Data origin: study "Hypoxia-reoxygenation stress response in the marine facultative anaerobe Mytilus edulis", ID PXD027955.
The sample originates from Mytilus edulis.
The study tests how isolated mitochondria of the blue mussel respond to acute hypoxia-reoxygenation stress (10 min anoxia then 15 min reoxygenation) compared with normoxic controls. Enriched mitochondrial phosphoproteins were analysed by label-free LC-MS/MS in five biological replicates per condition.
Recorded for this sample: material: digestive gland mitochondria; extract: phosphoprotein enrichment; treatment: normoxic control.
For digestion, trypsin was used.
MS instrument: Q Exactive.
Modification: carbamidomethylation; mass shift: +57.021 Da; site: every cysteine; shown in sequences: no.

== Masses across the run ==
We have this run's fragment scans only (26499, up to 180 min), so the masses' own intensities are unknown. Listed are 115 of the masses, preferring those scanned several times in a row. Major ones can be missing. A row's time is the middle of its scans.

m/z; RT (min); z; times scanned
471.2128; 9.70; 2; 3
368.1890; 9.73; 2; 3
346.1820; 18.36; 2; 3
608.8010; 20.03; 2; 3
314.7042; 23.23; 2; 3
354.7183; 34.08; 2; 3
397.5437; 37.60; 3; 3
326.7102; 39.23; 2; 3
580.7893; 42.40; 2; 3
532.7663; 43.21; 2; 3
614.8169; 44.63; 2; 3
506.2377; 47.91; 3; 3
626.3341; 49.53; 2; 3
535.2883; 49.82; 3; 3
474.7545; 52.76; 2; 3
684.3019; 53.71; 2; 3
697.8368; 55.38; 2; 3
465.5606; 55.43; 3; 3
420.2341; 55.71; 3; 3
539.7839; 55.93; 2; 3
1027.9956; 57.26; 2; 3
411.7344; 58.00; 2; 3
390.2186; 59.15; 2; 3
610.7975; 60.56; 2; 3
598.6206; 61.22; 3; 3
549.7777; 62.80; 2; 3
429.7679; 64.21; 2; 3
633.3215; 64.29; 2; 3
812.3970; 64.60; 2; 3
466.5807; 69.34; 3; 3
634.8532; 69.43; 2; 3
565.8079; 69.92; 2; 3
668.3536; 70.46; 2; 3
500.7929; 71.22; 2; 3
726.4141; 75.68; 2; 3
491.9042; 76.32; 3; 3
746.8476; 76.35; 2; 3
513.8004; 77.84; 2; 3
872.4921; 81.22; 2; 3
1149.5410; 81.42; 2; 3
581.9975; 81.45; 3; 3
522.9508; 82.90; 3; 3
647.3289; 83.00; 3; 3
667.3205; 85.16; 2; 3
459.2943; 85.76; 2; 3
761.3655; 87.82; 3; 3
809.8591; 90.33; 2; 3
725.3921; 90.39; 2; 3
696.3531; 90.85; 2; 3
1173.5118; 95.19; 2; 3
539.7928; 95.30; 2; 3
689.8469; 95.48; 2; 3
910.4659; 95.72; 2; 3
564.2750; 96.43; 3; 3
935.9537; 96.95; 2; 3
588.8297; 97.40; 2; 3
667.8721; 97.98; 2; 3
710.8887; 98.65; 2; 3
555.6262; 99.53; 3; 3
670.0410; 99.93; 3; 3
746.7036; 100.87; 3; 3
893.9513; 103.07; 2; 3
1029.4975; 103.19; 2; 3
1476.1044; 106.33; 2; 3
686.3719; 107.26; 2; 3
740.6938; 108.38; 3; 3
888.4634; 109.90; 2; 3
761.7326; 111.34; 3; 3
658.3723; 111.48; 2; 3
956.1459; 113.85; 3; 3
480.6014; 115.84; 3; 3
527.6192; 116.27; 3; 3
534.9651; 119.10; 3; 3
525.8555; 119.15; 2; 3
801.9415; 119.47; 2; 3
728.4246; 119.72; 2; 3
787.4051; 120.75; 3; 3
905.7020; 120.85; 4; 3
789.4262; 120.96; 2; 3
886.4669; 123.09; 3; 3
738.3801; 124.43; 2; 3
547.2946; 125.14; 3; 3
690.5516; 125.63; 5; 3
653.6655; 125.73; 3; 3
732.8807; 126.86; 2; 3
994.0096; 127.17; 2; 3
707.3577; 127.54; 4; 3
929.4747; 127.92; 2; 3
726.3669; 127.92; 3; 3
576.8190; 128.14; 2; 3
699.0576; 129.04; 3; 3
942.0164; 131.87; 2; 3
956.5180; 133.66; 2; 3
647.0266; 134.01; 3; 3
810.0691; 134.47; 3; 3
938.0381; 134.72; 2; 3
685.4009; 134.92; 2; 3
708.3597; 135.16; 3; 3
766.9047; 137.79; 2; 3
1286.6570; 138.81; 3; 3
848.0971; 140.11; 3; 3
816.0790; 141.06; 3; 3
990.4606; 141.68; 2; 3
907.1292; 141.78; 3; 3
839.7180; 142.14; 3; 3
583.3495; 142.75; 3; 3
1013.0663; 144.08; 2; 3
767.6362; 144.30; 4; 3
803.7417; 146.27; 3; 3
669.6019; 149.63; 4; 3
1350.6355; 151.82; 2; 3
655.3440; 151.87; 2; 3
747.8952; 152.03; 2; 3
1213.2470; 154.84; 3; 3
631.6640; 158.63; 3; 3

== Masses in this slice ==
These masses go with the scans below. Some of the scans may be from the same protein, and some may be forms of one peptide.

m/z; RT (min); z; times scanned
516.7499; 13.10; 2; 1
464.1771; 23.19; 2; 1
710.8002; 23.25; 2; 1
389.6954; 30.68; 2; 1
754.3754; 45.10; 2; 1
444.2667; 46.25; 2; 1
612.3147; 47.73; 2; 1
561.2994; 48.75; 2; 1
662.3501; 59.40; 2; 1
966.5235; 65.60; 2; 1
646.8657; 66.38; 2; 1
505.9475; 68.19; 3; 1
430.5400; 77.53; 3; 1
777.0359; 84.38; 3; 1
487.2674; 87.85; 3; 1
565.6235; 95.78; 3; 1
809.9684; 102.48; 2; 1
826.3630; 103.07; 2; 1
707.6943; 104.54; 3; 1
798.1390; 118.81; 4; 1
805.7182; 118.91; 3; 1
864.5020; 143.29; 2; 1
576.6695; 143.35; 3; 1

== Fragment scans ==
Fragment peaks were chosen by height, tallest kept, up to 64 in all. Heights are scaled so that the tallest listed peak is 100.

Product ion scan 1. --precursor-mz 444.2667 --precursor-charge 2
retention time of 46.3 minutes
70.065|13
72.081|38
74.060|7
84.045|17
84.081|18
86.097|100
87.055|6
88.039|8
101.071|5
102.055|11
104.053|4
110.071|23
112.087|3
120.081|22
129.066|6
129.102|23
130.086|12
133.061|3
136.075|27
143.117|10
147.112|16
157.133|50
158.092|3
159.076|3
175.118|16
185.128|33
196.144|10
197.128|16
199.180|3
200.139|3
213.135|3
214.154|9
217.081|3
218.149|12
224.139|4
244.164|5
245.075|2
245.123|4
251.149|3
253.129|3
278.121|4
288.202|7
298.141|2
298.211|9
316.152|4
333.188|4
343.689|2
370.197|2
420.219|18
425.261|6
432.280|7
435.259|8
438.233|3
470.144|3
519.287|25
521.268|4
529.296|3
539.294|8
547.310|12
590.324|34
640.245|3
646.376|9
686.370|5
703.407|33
Ion assignments: imm. V (72.081), imm. L/I (86.097), imm. R-NH3 (112.087), a2 (157.133), y1-NH3 (158.092), int SA (159.076), y1 (175.118), b2 (185.128), y2-NH3 (245.123), b3 (298.211), y3 (333.188), y4 (420.219), prec-H2O^2+ (435.259), y5 (519.287), y6 (590.324), y7 (703.407)
Sequences that fit: {"AILAVSASR": "99%"}
Source protein: Proliferation-associated protein 2G4,Proliferation-associated protein A,Curved DNA-binding protein,ERBB-3 BINDING PROTEIN 1 (MEDL_14634, A0A8S3QZ18)

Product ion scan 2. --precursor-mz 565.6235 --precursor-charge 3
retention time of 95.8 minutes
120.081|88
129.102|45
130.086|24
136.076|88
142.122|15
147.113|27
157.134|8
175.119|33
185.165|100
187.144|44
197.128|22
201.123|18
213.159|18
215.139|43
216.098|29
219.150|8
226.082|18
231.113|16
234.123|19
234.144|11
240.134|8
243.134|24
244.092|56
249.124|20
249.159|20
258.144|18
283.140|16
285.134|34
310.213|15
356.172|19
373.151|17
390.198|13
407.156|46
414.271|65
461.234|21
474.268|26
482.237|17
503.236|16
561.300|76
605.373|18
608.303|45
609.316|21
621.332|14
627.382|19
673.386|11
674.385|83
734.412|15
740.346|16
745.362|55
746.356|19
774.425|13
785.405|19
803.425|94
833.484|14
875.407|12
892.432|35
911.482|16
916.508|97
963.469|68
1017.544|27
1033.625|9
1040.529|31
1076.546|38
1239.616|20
Ion assignments: imm. F (120.081), y1-H2O (129.102), y1-NH3 (130.086), imm. Y (136.076), y1 (147.113), a2 (185.165), b2 (213.159), y2-H2O (258.144), int AFH (356.172), y3 (390.198), int NEY (407.156), y4 (461.234), y8^2+ (482.237), int AFHF (503.236), y5 (608.303), y6 (745.362), b7 (803.425), y7-NH3 (875.407), y7 (892.432), y8 (963.469), y9 (1076.546), y10 (1239.616)
Sequences that fit: {"LVNEYLAFHFANEK": "99%"}
Source protein: Potassium channel subfamily K member 9,Potassium channel subfamily K member 10,Potassium channel subfamily K member 16 (MEDL_19329, A0A8S3RDV3)
Looks chimeric with: LTLELSGLER, charge 2, m/z 565.82; its peaks: y1 (175.119), b2 (215.139), y4 (474.268), y5 (561.300), y6 (674.385), y8 (916.508)

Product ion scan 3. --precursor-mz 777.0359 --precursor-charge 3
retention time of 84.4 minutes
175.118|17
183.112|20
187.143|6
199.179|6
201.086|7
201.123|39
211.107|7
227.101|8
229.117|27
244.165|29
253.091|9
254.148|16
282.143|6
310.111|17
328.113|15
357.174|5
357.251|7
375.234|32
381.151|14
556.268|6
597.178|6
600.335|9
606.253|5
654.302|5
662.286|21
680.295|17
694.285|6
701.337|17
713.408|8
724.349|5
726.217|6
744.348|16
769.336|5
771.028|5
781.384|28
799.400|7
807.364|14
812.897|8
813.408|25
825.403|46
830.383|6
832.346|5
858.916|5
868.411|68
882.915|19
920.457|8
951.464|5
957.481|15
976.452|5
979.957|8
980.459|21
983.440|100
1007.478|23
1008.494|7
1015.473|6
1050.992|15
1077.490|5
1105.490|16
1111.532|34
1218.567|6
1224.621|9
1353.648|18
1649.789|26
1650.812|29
Ion assignments: no assignments
Sequences that fit: no reliable match

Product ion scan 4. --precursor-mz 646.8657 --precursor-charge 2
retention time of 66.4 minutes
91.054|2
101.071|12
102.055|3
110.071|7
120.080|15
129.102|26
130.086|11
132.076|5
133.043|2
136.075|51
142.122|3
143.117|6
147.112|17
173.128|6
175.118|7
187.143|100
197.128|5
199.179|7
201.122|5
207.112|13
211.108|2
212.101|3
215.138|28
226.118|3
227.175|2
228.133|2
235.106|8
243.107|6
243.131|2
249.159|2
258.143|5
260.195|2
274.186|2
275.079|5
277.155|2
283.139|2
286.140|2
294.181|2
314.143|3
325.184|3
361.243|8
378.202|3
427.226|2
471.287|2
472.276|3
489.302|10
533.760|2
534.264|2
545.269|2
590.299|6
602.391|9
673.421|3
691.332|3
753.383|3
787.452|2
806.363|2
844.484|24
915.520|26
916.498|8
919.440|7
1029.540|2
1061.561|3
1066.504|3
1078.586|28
Ion assignments: imm. Q (101.071), y1-H2O (129.102), y1-NH3 (130.086), imm. Y (136.075), y1 (147.112), a2 (187.143), b2-H2O (197.128), int YA-CO (207.112), b2 (215.138), int YA (235.106), int AGN (243.107), int IY-CO (249.159), y2 (260.195), int IY (277.155), int AGNA (314.143), y3 (361.243), b3 (378.202), int NAIQ (427.226), y4-H2O (471.287), y4-NH3 (472.276), y4 (489.302), y5 (602.391), y6 (673.421), b7 (691.332), y8 (844.484), y9 (915.520), y10-NH3 (1061.561), y10 (1078.586)
Sequences that fit: {"TIYAGNAIQTLK": "99%"}
Source protein: FixB (MEDL_53655, A0A8S3U590)

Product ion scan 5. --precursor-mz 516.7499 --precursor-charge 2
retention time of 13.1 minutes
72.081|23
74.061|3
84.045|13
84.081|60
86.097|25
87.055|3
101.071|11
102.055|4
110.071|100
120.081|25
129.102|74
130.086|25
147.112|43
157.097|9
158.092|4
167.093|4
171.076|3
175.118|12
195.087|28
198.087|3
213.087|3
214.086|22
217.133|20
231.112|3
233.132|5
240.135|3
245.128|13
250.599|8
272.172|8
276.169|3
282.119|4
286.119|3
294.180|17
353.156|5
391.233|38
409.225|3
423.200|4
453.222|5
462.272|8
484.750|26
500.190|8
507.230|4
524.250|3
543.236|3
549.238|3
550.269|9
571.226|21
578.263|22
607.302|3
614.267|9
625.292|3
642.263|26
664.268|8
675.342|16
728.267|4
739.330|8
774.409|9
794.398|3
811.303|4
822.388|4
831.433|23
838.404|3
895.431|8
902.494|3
Ion assignments: imm. K-NH3 (84.081), imm. H (110.071), imm. F (120.081), y1-H2O (129.102), y1-NH3 (130.086), y1 (147.112), a2 (167.093), b2 (195.087), int PF-CO (217.133), int AAP (240.135), int PF (245.128), b5^2+ (250.599), y2-H2O (276.169), b3 (282.119), b6^2+ (286.119), y2 (294.180), b4 (353.156), y3 (391.233), y4 (462.272), prec-CH4SO^2+ (484.750), b5 (500.190), b6-CH4SO (507.230), a6 (543.236), b6 (571.226), b7-CH4SO (578.263), a7 (614.267), b7 (642.263), y8-CH4SO (774.409), b9-CH4SO (822.388), y9-CH4SO (831.433), y8 (838.404), y9 (895.431)
Sequences that fit: {"HGSAM[Oxidation]AAPFK": "99%"}
Source protein: Ig-like domain-containing protein (MEDL_46738, A0A8S3TW36)

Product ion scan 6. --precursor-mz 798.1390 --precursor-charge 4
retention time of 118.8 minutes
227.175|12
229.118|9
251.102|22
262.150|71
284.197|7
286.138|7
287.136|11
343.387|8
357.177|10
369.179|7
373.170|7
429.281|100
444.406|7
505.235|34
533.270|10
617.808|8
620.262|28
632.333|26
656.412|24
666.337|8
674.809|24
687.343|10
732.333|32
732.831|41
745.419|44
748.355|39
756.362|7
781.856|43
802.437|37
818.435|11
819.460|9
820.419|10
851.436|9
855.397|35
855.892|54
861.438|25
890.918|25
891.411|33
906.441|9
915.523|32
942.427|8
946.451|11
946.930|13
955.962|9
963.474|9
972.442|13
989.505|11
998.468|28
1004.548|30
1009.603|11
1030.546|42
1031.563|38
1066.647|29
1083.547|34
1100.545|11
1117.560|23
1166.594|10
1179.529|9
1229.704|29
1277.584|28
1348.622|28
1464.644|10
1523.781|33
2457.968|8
Ion assignments: int EV (229.118), int YS (251.102), y2 (262.150), int IGI (284.197), int GID (286.138), int SQA (287.136), int QEV (357.177), y4 (505.235), b4 (533.270), y5 (620.262), b5 (632.333), y11^2+ (674.809), y12^2+ (732.333), y12^2+ isotope (732.831), b6 (745.419), y6 (748.355), y13^2+ (781.856), b7 (802.437), y14^2+ (855.397), y14^2+ isotope (855.892), y7 (861.438), y15^2+ (890.918), b8 (915.523), y16-NH3^2+ (946.451), y8 (989.505), y17^2+ (998.468), b9 (1030.546), y9-NH3 (1100.545), y9 (1117.560), y10 (1277.584), y11 (1348.622)
Sequences that fit: {"KFQEVIGIDYSQAFVDACQQLKDQDSR via the M+1 peak": "99%"}
Source protein: Potassium channel subfamily K member 9,Potassium channel subfamily K member 10,Potassium channel subfamily K member 16 (MEDL_19329, A0A8S3RDV3)

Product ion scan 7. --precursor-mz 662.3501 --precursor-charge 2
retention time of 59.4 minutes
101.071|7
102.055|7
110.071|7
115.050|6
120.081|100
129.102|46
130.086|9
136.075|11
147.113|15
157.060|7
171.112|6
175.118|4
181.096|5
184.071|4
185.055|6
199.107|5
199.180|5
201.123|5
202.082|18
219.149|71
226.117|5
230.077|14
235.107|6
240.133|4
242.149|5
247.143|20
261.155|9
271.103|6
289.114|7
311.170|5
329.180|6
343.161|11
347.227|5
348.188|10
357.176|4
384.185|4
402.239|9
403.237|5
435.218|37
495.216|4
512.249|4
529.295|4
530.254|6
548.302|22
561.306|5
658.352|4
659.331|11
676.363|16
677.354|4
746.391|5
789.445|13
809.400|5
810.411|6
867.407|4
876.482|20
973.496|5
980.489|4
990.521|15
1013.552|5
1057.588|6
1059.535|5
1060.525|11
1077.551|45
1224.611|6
Ion assignments: imm. Q (101.071), imm. F (120.081), y1-H2O (129.102), y1-NH3 (130.086), y1 (147.113), int SN-H2O (184.071), int SL (201.123), int SN (202.082), a2 (219.149), int FS (235.107), int LQ (242.149), b2 (247.143), y2 (261.155), int SNS-H2O (271.103), int SNS (289.114), int SLQ-H2O (311.170), int SLQ (329.180), y3 (348.188), y4 (435.218), y5 (548.302), y6-H2O (658.352), y6-NH3 (659.331), y6 (676.363), y7 (789.445), y8 (876.482), y9-NH3 (973.496), y9 (990.521), y10-H2O (1059.535), y10-NH3 (1060.525), y10 (1077.551), y11 (1224.611)
Sequences that fit: {"VFSNSLQISSNK": "99%"}
Source protein: Ig-like domain-containing protein (MEDL_46738, A0A8S3TW36)

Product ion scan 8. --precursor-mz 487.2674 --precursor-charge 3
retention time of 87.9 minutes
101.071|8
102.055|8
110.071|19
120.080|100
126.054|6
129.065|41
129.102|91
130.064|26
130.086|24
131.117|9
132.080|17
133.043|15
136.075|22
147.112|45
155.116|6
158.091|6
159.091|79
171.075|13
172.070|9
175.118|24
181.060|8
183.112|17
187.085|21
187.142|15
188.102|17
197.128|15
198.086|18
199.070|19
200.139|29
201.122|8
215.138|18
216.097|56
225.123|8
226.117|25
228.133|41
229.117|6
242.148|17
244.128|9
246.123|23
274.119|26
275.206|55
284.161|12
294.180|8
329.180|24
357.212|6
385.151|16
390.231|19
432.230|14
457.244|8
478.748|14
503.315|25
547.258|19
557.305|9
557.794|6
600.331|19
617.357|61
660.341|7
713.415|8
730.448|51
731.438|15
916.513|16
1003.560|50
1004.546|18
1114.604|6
Ion assignments: imm. Q (101.071), y1-H2O (129.102), y1-NH3 (130.086), y1 (147.112), imm. W (159.091), a2 (188.102), b2-H2O (198.086), b2-NH3 (199.070), int NL-CO (200.139), int LD-CO (201.122), b2 (216.097), int NL (228.133), int LD (229.117), int LQ (242.148), int DK (244.128), int SW-CO (246.123), int SW (274.119), y2 (275.206), b3 (329.180), y6-NH3^2+ (357.212), y3 (390.231), b4 (457.244), y4 (503.315), y9-H2O^2+ (557.305), y9-NH3^2+ (557.794), y5-NH3 (600.331), y5 (617.357), y6-NH3 (713.415), y6 (730.448), y7 (916.513), y8 (1003.560)
Sequences that fit: {"TNLQSWLNLDKK": "99%"}
Source protein: FERM domain-containing protein (MEDL_69105, A0A8S3VJT5)

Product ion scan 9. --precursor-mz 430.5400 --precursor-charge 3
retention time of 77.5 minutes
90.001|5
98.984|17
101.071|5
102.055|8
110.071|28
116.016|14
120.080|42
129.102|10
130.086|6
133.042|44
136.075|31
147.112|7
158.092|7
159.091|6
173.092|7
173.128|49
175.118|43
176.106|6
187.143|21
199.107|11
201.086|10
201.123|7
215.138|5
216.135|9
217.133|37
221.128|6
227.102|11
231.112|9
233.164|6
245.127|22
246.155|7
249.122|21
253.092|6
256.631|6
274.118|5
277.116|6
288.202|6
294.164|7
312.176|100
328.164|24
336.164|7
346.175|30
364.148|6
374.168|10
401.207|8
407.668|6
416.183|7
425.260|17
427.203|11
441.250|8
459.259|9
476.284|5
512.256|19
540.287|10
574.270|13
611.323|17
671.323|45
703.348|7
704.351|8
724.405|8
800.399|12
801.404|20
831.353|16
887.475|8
Ion assignments: imm. H (110.071), imm. F (120.080), imm. C(cam) (133.042), y1-NH3 (158.092), y1 (175.118), int TI-CO (187.143), int TI (215.138), a2 (217.133), int FT-CO (221.128), int FT-H2O (231.112), b2 (245.127), int FT (249.122), int DH (253.092), int IC (274.118), y2-H2O (294.164), y2 (312.176), b3-H2O (328.164), y5^2+ (336.164), b3 (346.175), y6-NH3^2+ (407.668), y6^2+ (416.183), y3 (427.203), b4-H2O (441.250), b4 (459.259), y4 (574.270), y5 (671.323), y6 (831.353)
Sequences that fit: {"PFTICPFDHR": "99%"}
Source protein: Potassium channel subfamily K member 9,Potassium channel subfamily K member 10,Potassium channel subfamily K member 16 (MEDL_19329, A0A8S3RDV3)

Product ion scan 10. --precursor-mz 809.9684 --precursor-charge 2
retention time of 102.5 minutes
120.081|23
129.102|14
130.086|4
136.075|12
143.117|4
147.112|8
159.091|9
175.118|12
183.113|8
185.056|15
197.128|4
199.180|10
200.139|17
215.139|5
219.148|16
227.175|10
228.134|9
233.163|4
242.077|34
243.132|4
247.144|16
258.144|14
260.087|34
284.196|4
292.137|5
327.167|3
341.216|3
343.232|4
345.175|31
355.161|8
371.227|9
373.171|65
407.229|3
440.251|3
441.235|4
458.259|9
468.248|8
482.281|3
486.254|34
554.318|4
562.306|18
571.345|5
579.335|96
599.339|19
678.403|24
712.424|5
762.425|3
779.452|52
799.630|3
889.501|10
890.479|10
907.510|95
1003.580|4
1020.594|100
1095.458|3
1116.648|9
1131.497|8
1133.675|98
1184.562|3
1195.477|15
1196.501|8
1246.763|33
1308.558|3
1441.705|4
Ion assignments: y1 (175.118), b2-H2O (185.056), int VP (197.128), int LI-CO (199.180), int LI (227.175), b3-H2O (242.077), int SGL (258.144), b3 (260.087), int GLI (284.196), a4 (345.175), b4-H2O (355.161), int SGLI (371.227), b4 (373.171), a5 (458.259), b5-H2O (468.248), y4 (482.281), b5 (486.254), y5-NH3 (562.306), a6 (571.345), y5 (579.335), b6 (599.339), y6 (678.403), b7 (712.424), y7-NH3 (762.425), y7 (779.452), y8-H2O (889.501), y8-NH3 (890.479), y8 (907.510), y9 (1020.594), y10-NH3 (1116.648), y10 (1133.675), y11 (1246.763)
Sequences that fit: {"DSGLILLQTVPGHIR": "99%"}
Source protein: SLC30A1 (MEDL_69362, A0A8S3VLJ6)

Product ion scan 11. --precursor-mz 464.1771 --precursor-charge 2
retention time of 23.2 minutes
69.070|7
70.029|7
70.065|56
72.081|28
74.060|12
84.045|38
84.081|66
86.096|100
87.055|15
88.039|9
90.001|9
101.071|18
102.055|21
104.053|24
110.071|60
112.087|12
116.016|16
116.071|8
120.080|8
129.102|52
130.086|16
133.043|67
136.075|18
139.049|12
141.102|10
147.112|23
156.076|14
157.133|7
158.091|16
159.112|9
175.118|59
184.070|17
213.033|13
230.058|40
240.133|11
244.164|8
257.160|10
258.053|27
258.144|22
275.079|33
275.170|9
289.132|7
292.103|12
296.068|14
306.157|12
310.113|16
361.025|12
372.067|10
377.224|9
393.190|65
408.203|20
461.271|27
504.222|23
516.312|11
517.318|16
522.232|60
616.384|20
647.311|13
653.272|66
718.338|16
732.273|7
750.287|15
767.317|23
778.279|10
Ion assignments: imm. E-H2O (84.045), imm. N (87.055), imm. E (102.055), imm. M (104.053), imm. R-NH3 (112.087), a1 (133.043), y1-NH3 (158.091), y1 (175.118), b2-NH3 (258.053), b2 (275.079), y2-NH3 (289.132), y2 (306.157), y3 (393.190), y4-H2O (504.222), y4 (522.232), y5 (653.272), y6-NH3 (750.287), y6 (767.317)
Sequences that fit: {"CNMESMR": "99%"}
Source protein: Ig-like domain-containing protein (MEDL_46738, A0A8S3TW36)

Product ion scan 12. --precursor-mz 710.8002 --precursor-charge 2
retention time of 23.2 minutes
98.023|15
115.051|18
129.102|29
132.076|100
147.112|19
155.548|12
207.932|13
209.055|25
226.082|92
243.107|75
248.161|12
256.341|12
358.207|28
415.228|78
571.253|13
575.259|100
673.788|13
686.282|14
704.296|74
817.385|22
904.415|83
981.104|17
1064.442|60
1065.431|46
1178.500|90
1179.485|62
Ion assignments: y1-H2O (129.102), y1 (147.112), b2-NH3 (226.082), b2 (243.107), y3 (358.207), y4 (415.228), y5 (575.259), y6 (704.296), y7 (817.385), y8 (904.415), y9 (1064.442)
Sequences that fit: {"NQNCSLECGPNK": "99%"}
Source protein: SLC30A1 (MEDL_69362, A0A8S3VLJ6)

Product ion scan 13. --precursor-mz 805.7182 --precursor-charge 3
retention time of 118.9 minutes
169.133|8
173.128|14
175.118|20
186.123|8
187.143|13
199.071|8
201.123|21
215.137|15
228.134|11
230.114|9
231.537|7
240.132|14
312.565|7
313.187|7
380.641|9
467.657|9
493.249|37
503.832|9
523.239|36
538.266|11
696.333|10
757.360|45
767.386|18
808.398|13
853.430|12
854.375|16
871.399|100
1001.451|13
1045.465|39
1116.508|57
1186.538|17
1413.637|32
Ion assignments: int SI-CO (173.128), y1 (175.118), a2 (187.143), int SI (201.123), b2 (215.137), int IN (228.134), int GTA (230.114), y4 (493.249), b9^2+ (523.239), b4 (538.266), b6 (696.333), y6 (757.360), b7 (767.386), y7-NH3 (854.375), y7 (871.399), b9 (1045.465), b10 (1116.508), y10 (1186.538), b13-H2O (1413.637)
Sequences that fit: {"TLWHGTAYDALDSINTYGFNR": "99%"}
Source protein: Poly [ADP-ribose] polymerase (MEDL_30591, A0A8S3S4U3)

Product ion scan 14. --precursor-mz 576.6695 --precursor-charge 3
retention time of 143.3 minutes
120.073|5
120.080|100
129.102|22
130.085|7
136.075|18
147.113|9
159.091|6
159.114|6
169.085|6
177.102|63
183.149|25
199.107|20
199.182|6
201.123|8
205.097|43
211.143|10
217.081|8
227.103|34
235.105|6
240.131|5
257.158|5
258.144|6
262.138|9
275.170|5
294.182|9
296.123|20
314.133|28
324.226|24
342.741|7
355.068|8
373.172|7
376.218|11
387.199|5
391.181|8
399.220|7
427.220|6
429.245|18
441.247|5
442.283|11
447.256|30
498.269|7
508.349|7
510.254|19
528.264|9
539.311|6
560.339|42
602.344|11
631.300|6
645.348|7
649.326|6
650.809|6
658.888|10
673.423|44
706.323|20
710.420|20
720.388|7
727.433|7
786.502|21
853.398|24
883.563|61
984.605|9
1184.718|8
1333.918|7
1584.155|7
Ion assignments: imm. F (120.080), y1-H2O (129.102), y1-NH3 (130.085), y1 (147.113), a2 (177.102), int LP-CO (183.149), int TP (199.107), int SL (201.123), b2 (205.097), int LP (211.143), int ES (217.081), int PE (227.103), y2-H2O (257.158), y2-NH3 (258.144), y2 (275.170), int PES-H2O (296.123), int PES (314.133), int PLL (324.226), y3 (376.218), int SLTP (399.220), int LPES (427.220), y4-H2O (429.245), y8^2+ (442.283), y4 (447.256), int PLLLA (508.349), int PESLT (528.264), y5 (560.339), b6 (631.300), y6 (673.423), y7 (786.502), y8 (883.563), y9 (984.605), y11 (1184.718)
Sequences that fit: {"GFLPESLTPLLLATQK": "99%"}
Source protein: FixB (MEDL_53655, A0A8S3U590)

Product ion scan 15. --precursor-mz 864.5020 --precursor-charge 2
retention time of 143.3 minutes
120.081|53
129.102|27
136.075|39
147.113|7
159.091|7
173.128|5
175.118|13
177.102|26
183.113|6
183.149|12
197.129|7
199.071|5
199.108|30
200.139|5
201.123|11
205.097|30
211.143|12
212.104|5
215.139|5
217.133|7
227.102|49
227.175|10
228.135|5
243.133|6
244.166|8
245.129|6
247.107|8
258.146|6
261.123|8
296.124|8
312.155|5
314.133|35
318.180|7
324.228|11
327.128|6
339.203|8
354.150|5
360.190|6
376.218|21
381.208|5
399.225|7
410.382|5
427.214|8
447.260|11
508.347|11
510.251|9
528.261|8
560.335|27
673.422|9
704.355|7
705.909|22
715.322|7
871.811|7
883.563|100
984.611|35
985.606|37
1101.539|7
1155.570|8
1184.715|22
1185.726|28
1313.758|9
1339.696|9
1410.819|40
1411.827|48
Same neutral mass as scan 14, at another charge and at about the same time. The peaks in common include scan 14's y1, y3, y4, y5, y6, y8, y9 and y11.
Ion assignments: imm. F (120.081), y1-H2O (129.102), y1 (147.113), int SL-CO (173.128), a2 (177.102), int SL-H2O (183.113), int LP-CO (183.149), int LT-H2O (197.129), int TP (199.108), int SL (201.123), b2 (205.097), int LP (211.143), int LT (215.139), int PE (227.102), int LL (227.175), y2-NH3 (258.146), int PES-H2O (296.124), int PES (314.133), b3 (318.180), int PLL (324.228), y3 (376.218), int SLTP (399.225), int LPES (427.214), y4 (447.260), int PLLLA (508.347), int PESLT (528.261), y5 (560.335), y6 (673.422), y13^2+ (705.909), y8 (883.563), y9 (984.611), y9 isotope (985.606), y11 (1184.715), y11 isotope (1185.726), y12 (1313.758), y13 (1410.819), y13 isotope (1411.827)
Sequences that fit: {"GFLPESLTPLLLATQK": "99%"}
Source protein: FixB (MEDL_53655, A0A8S3U590)

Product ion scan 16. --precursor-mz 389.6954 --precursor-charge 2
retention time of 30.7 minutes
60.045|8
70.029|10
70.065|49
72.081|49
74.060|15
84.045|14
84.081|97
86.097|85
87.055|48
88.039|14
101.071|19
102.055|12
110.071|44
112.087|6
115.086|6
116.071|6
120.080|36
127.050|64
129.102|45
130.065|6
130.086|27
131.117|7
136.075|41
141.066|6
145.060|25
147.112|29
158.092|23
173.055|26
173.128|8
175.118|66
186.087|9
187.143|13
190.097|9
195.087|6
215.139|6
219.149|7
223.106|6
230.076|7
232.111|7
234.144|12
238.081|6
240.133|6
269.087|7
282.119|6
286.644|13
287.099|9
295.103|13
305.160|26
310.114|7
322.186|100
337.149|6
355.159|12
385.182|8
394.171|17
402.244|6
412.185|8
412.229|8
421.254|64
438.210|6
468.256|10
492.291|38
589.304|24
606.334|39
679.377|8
Ion assignments: imm. V (72.081), imm. N (87.055), imm. D (88.039), imm. R-NH3 (112.087), imm. F (120.080), a2 (145.060), y1-NH3 (158.092), b2 (173.055), y1 (175.118), b3-H2O (269.087), b3 (287.099), y2-NH3 (305.160), y2 (322.186), y3 (421.254), y4 (492.291), y5-NH3 (589.304), y5 (606.334)
Sequences that fit: {"GDNAVFR": "99%"}
Source protein: Ig-like domain-containing protein (MEDL_46738, A0A8S3TW36)

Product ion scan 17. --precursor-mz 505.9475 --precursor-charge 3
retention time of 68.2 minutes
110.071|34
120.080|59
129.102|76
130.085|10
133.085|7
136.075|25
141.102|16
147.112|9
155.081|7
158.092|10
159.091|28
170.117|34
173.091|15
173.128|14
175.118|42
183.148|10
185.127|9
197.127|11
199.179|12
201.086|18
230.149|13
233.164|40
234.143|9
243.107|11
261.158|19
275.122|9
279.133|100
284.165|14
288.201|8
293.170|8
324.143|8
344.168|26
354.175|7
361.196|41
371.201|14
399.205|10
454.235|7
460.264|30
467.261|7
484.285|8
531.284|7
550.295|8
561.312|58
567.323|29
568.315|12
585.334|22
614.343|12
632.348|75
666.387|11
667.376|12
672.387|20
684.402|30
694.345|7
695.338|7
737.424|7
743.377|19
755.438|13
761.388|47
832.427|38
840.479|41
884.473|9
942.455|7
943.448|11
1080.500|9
Ion assignments: int AT-H2O (155.081), y1-NH3 (158.092), imm. W (159.091), int AT (173.091), y1 (175.118), int AE (201.086), int NQ (243.107), b5-H2O^2+ (284.165), b5^2+ (293.170), y2-NH3 (344.168), b3-NH3 (354.175), y2 (361.196), b3 (371.201), y3 (460.264), b4-NH3 (467.261), b4 (484.285), y4 (561.312), b5-H2O (567.323), b5 (585.334), y5-H2O (614.343), y5 (632.348), b6-H2O (666.387), b6-NH3 (667.376), b6 (684.402), b7-H2O (737.424), y6-H2O (743.377), b7 (755.438), y6 (761.388), y7 (832.427), b8 (884.473)
Sequences that fit: {"KNQLTVAEATVWR": "99%"}
Source protein: Potassium channel subfamily K member 9,Potassium channel subfamily K member 10,Potassium channel subfamily K member 16 (MEDL_19329, A0A8S3RDV3)

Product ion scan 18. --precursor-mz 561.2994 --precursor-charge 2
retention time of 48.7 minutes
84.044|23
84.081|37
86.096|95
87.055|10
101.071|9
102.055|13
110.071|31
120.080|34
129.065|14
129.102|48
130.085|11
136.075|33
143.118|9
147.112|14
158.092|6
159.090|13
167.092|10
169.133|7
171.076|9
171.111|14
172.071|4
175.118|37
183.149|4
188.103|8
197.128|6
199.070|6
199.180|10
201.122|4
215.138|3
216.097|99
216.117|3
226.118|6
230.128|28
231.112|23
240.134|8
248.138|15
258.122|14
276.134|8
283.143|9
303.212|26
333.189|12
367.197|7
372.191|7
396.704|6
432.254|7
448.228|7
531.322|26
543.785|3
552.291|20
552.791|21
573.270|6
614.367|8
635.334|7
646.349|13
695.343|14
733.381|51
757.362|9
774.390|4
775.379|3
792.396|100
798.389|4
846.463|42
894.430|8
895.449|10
Ion assignments: imm. E-H2O (84.044), imm. K-NH3 (84.081), imm. L/I (86.096), a1 (101.071), imm. E (102.055), imm. F (120.080), y1-NH3 (158.092), y1 (175.118), a2 (248.138), b2-H2O (258.122), b2 (276.134), y2 (303.212), y6^2+ (367.197), b3-NH3 (372.191), y3 (432.254), y4 (531.322), prec-H2O^2+ (552.291), prec-NH3^2+ (552.791), b5-H2O (573.270), y5 (646.349), y6 (733.381), y7 (846.463)
Sequences that fit: {"QFLSDVEKR": "99%"}
Source protein: Proliferation-associated protein 2G4,Proliferation-associated protein A,Curved DNA-binding protein,ERBB-3 BINDING PROTEIN 1 (MEDL_14634, A0A8S3QZ18)

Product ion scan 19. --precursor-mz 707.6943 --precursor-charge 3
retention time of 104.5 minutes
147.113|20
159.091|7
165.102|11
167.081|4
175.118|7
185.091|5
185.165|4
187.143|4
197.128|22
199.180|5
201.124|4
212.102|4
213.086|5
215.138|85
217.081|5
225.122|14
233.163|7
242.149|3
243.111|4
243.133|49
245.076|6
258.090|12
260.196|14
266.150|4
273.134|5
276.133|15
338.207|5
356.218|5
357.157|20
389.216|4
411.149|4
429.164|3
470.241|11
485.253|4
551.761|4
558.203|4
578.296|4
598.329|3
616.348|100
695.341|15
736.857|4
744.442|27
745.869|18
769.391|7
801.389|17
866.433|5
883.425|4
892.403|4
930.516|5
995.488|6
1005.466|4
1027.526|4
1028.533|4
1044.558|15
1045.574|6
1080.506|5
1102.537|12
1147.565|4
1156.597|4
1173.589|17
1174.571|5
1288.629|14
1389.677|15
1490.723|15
Ion assignments: y1 (147.113), imm. W (159.091), a2 (215.138), int TD (217.081), b2-H2O (225.122), b2 (243.133), int DE (245.076), int PC (258.090), y2 (260.196), int FQ (276.133), b3-H2O (338.207), b3 (356.218), int PCV (357.157), int LFQ (389.216), int PCVI (470.241), int KPCV (485.253), y9-H2O^2+ (578.296), y5 (616.348), y11^2+ (695.341), y12-H2O^2+ (736.857), y6 (744.442), y12^2+ (745.869), y13-NH3^2+ (801.389), y14^2+ (883.425), y7 (930.516), y8-NH3 (1027.526), y8-NH3 isotope (1028.533), y8 (1044.558), y9 (1173.589), y10 (1288.629), y11 (1389.677), y12 (1490.723)
Sequences that fit: {"ELLFQTTDENWKPCVIK": "99%"}
Source protein: VPS13A_C (MEDL_35126, A0A8S3ST88)

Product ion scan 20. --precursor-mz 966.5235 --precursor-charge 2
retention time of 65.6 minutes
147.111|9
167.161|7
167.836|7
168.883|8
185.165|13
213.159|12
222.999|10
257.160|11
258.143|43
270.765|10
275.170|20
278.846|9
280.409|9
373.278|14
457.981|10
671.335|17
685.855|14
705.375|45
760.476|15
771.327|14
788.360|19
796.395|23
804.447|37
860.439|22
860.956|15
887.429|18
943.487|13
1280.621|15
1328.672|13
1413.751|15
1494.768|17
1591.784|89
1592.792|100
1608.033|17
Ion assignments: y1 (147.111), a2 (185.165), b2 (213.159), y2-H2O (257.160), y2-NH3 (258.143), y2 (275.170), y6 (705.375), y14^2+ (796.395), y7 (804.447), y15^2+ (860.439), y14 (1591.784), y14 isotope (1592.792)
Sequences that fit: {"LVKPGNENYLVTESIQK": "90%"}
Source protein: Proliferation-associated protein 2G4,Proliferation-associated protein A,Curved DNA-binding protein,ERBB-3 BINDING PROTEIN 1 (MEDL_14634, A0A8S3QZ18)

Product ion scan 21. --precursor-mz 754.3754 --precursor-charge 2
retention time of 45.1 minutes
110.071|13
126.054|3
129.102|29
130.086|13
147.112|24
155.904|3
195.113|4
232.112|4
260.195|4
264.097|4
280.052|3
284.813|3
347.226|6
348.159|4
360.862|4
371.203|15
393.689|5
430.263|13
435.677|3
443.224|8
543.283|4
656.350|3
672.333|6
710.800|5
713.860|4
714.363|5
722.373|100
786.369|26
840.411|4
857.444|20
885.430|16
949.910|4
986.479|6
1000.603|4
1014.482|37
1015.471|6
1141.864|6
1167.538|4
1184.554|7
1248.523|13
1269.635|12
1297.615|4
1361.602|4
Ion assignments: y1-H2O (129.102), y1-NH3 (130.086), y1 (147.112), y2 (260.195), y3 (347.226), int M[Oxidation]SI (348.159), b3 (371.203), b7^2+ (393.689), y4-CH4SO (430.263), b8^2+ (443.224), b5 (543.283), b6 (672.333), y6 (722.373), b7 (786.369), a8 (857.444), b8 (885.430), b9 (1014.482), b11-CH4SO (1184.554)
Sequences that fit: {"RVDATENVEM[Oxidation]SIK": "99%"}
Source protein: Ig-like domain-containing protein (MEDL_46738, A0A8S3TW36)

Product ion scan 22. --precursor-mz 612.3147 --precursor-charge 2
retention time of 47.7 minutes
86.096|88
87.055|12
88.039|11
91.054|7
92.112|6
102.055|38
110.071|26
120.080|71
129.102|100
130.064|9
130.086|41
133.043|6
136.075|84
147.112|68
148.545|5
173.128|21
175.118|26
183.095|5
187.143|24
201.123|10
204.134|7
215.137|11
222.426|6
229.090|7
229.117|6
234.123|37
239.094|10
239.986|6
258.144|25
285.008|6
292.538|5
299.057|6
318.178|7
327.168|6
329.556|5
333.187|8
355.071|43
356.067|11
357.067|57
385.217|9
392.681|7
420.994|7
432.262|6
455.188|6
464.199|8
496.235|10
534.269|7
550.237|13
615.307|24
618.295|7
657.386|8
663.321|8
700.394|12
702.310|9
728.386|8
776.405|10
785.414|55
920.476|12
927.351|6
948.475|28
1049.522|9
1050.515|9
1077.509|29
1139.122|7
Ion assignments: imm. L/I (86.096), imm. D (88.039), imm. E (102.055), y1-H2O (129.102), y1-NH3 (130.086), imm. Y (136.075), y1 (147.112), y2-H2O (258.144), b3 (385.217), y4 (496.235), y9^2+ (534.269), b5 (615.307), a6 (700.394), b6 (728.386), b7 (785.414), a8 (920.476), b8 (948.475), y9-H2O (1049.522), y9-NH3 (1050.515), b9 (1077.509)
Sequences that fit: {"RLDETIGYEK": "90%"}
Source protein: LIM zinc-binding domain-containing protein (MEDL_69097, A0A8S3VKQ2)

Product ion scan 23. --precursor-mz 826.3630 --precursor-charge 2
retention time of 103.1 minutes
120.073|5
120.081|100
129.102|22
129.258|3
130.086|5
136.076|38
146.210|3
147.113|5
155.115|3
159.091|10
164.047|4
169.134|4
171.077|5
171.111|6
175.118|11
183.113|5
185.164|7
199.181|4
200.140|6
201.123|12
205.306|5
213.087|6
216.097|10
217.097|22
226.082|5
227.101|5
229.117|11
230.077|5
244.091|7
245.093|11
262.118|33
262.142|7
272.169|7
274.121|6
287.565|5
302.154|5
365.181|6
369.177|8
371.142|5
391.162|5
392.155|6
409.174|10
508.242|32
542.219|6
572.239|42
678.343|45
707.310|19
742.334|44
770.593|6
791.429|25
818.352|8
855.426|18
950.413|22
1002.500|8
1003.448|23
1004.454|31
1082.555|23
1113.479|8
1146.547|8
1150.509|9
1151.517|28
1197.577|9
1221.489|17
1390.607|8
Ion assignments: imm. F (120.081), y1-H2O (129.102), y1-NH3 (130.086), imm. Y (136.076), y1 (147.113), b2-NH3 (245.093), b2 (262.118), y2 (262.142), b3 (391.162), y3 (409.174), y4-CH4SO (508.242), y4 (572.239), y6-CH4SO (678.343), y6 (742.334), y7-CH4SO (791.429), y7 (855.426), y8 (1002.500), y10-CH4SO (1082.555), y10 (1146.547), y11-CH4SO (1197.577), b12 (1390.607)
Sequences that fit: {"FNEDGSFIGIYM[Oxidation]DK": "90%"}
Source protein: Ig-like domain-containing protein (MEDL_46738, A0A8S3TW36)

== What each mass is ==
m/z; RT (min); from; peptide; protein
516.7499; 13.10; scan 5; HGSAM[Oxidation]AAPFK; Ig-like domain-containing protein (A0A8S3TW36)
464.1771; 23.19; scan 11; CNMESMR; Ig-like domain-containing protein (A0A8S3TW36)
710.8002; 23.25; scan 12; NQNCSLECGPNK; SLC30A1 (A0A8S3VLJ6)
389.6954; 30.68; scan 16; GDNAVFR; Ig-like domain-containing protein (A0A8S3TW36)
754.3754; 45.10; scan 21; RVDATENVEM[Oxidation]SIK; Ig-like domain-containing protein (A0A8S3TW36)
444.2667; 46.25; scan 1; AILAVSASR; Proliferation-associated protein 2G4,Proliferation-associated protein A,Curved DNA-binding protein,ERBB-3 BINDING PROTEIN 1 (A0A8S3QZ18)
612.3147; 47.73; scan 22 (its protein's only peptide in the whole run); RLDETIGYEK; LIM zinc-binding domain-containing protein (A0A8S3VKQ2) (rests on one peptide)
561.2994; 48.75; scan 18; QFLSDVEKR; Proliferation-associated protein 2G4,Proliferation-associated protein A,Curved DNA-binding protein,ERBB-3 BINDING PROTEIN 1 (A0A8S3QZ18)
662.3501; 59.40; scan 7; VFSNSLQISSNK; Ig-like domain-containing protein (A0A8S3TW36)
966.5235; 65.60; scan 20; LVKPGNENYLVTESIQK; Proliferation-associated protein 2G4,Proliferation-associated protein A,Curved DNA-binding protein,ERBB-3 BINDING PROTEIN 1 (A0A8S3QZ18)
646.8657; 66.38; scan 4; TIYAGNAIQTLK; FixB (A0A8S3U590)
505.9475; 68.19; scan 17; KNQLTVAEATVWR; Potassium channel subfamily K member 9,Potassium channel subfamily K member 10,Potassium channel subfamily K member 16 (A0A8S3RDV3)
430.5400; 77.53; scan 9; PFTICPFDHR; Potassium channel subfamily K member 9,Potassium channel subfamily K member 10,Potassium channel subfamily K member 16 (A0A8S3RDV3)
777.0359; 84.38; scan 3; no label; -
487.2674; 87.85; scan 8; TNLQSWLNLDKK; FERM domain-containing protein (A0A8S3VJT5)
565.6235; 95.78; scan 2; LVNEYLAFHFANEK; Potassium channel subfamily K member 9,Potassium channel subfamily K member 10,Potassium channel subfamily K member 16 (A0A8S3RDV3)
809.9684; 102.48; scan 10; DSGLILLQTVPGHIR; SLC30A1 (A0A8S3VLJ6)
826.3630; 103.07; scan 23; FNEDGSFIGIYM[Oxidation]DK; Ig-like domain-containing protein (A0A8S3TW36)
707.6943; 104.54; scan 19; ELLFQTTDENWKPCVIK; VPS13A_C (A0A8S3ST88)
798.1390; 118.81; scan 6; KFQEVIGIDYSQAFVDACQQLKDQDSR via the M+1 peak; Potassium channel subfamily K member 9,Potassium channel subfamily K member 10,Potassium channel subfamily K member 16 (A0A8S3RDV3)
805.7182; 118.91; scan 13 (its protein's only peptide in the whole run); TLWHGTAYDALDSINTYGFNR; Poly [ADP-ribose] polymerase (A0A8S3S4U3) (rests on one peptide)
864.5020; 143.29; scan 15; GFLPESLTPLLLATQK; FixB (A0A8S3U590)
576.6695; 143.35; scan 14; GFLPESLTPLLLATQK; FixB (A0A8S3U590)

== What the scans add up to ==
- Scans 1, 18 and 20: 3 peptides of Proliferation-associated protein 2G4,Proliferation-associated protein A,Curved DNA-binding protein,ERBB-3 BINDING PROTEIN 1 (MEDL_14634, A0A8S3QZ18). These scans cover residues 155-171, 262-270 and 354-362 of its 387 residues.
- Scans 2, 6, 9 and 17: 4 peptides of Potassium channel subfamily K member 9,Potassium channel subfamily K member 10,Potassium channel subfamily K member 16 (MEDL_19329, A0A8S3RDV3). These scans cover residues 2-11, 50-63, 118-144 and 282-294 of its 568 residues.
- Scans 4, 14 and 15: 2 peptides of FixB (MEDL_53655, A0A8S3U590). These scans cover residues 88-103 and 149-160 of its 417 residues.
- Scans 5, 7, 11, 16, 21 and 23: 6 peptides of Ig-like domain-containing protein (MEDL_46738, A0A8S3TW36). These scans cover residues 68-79, 105-114, 130-142, 342-355 and 666-679 of its 685 residues.
- Scans 10 and 12: 2 peptides of SLC30A1 (MEDL_69362, A0A8S3VLJ6). These scans cover residues 265-279 and 360-371 of its 417 residues.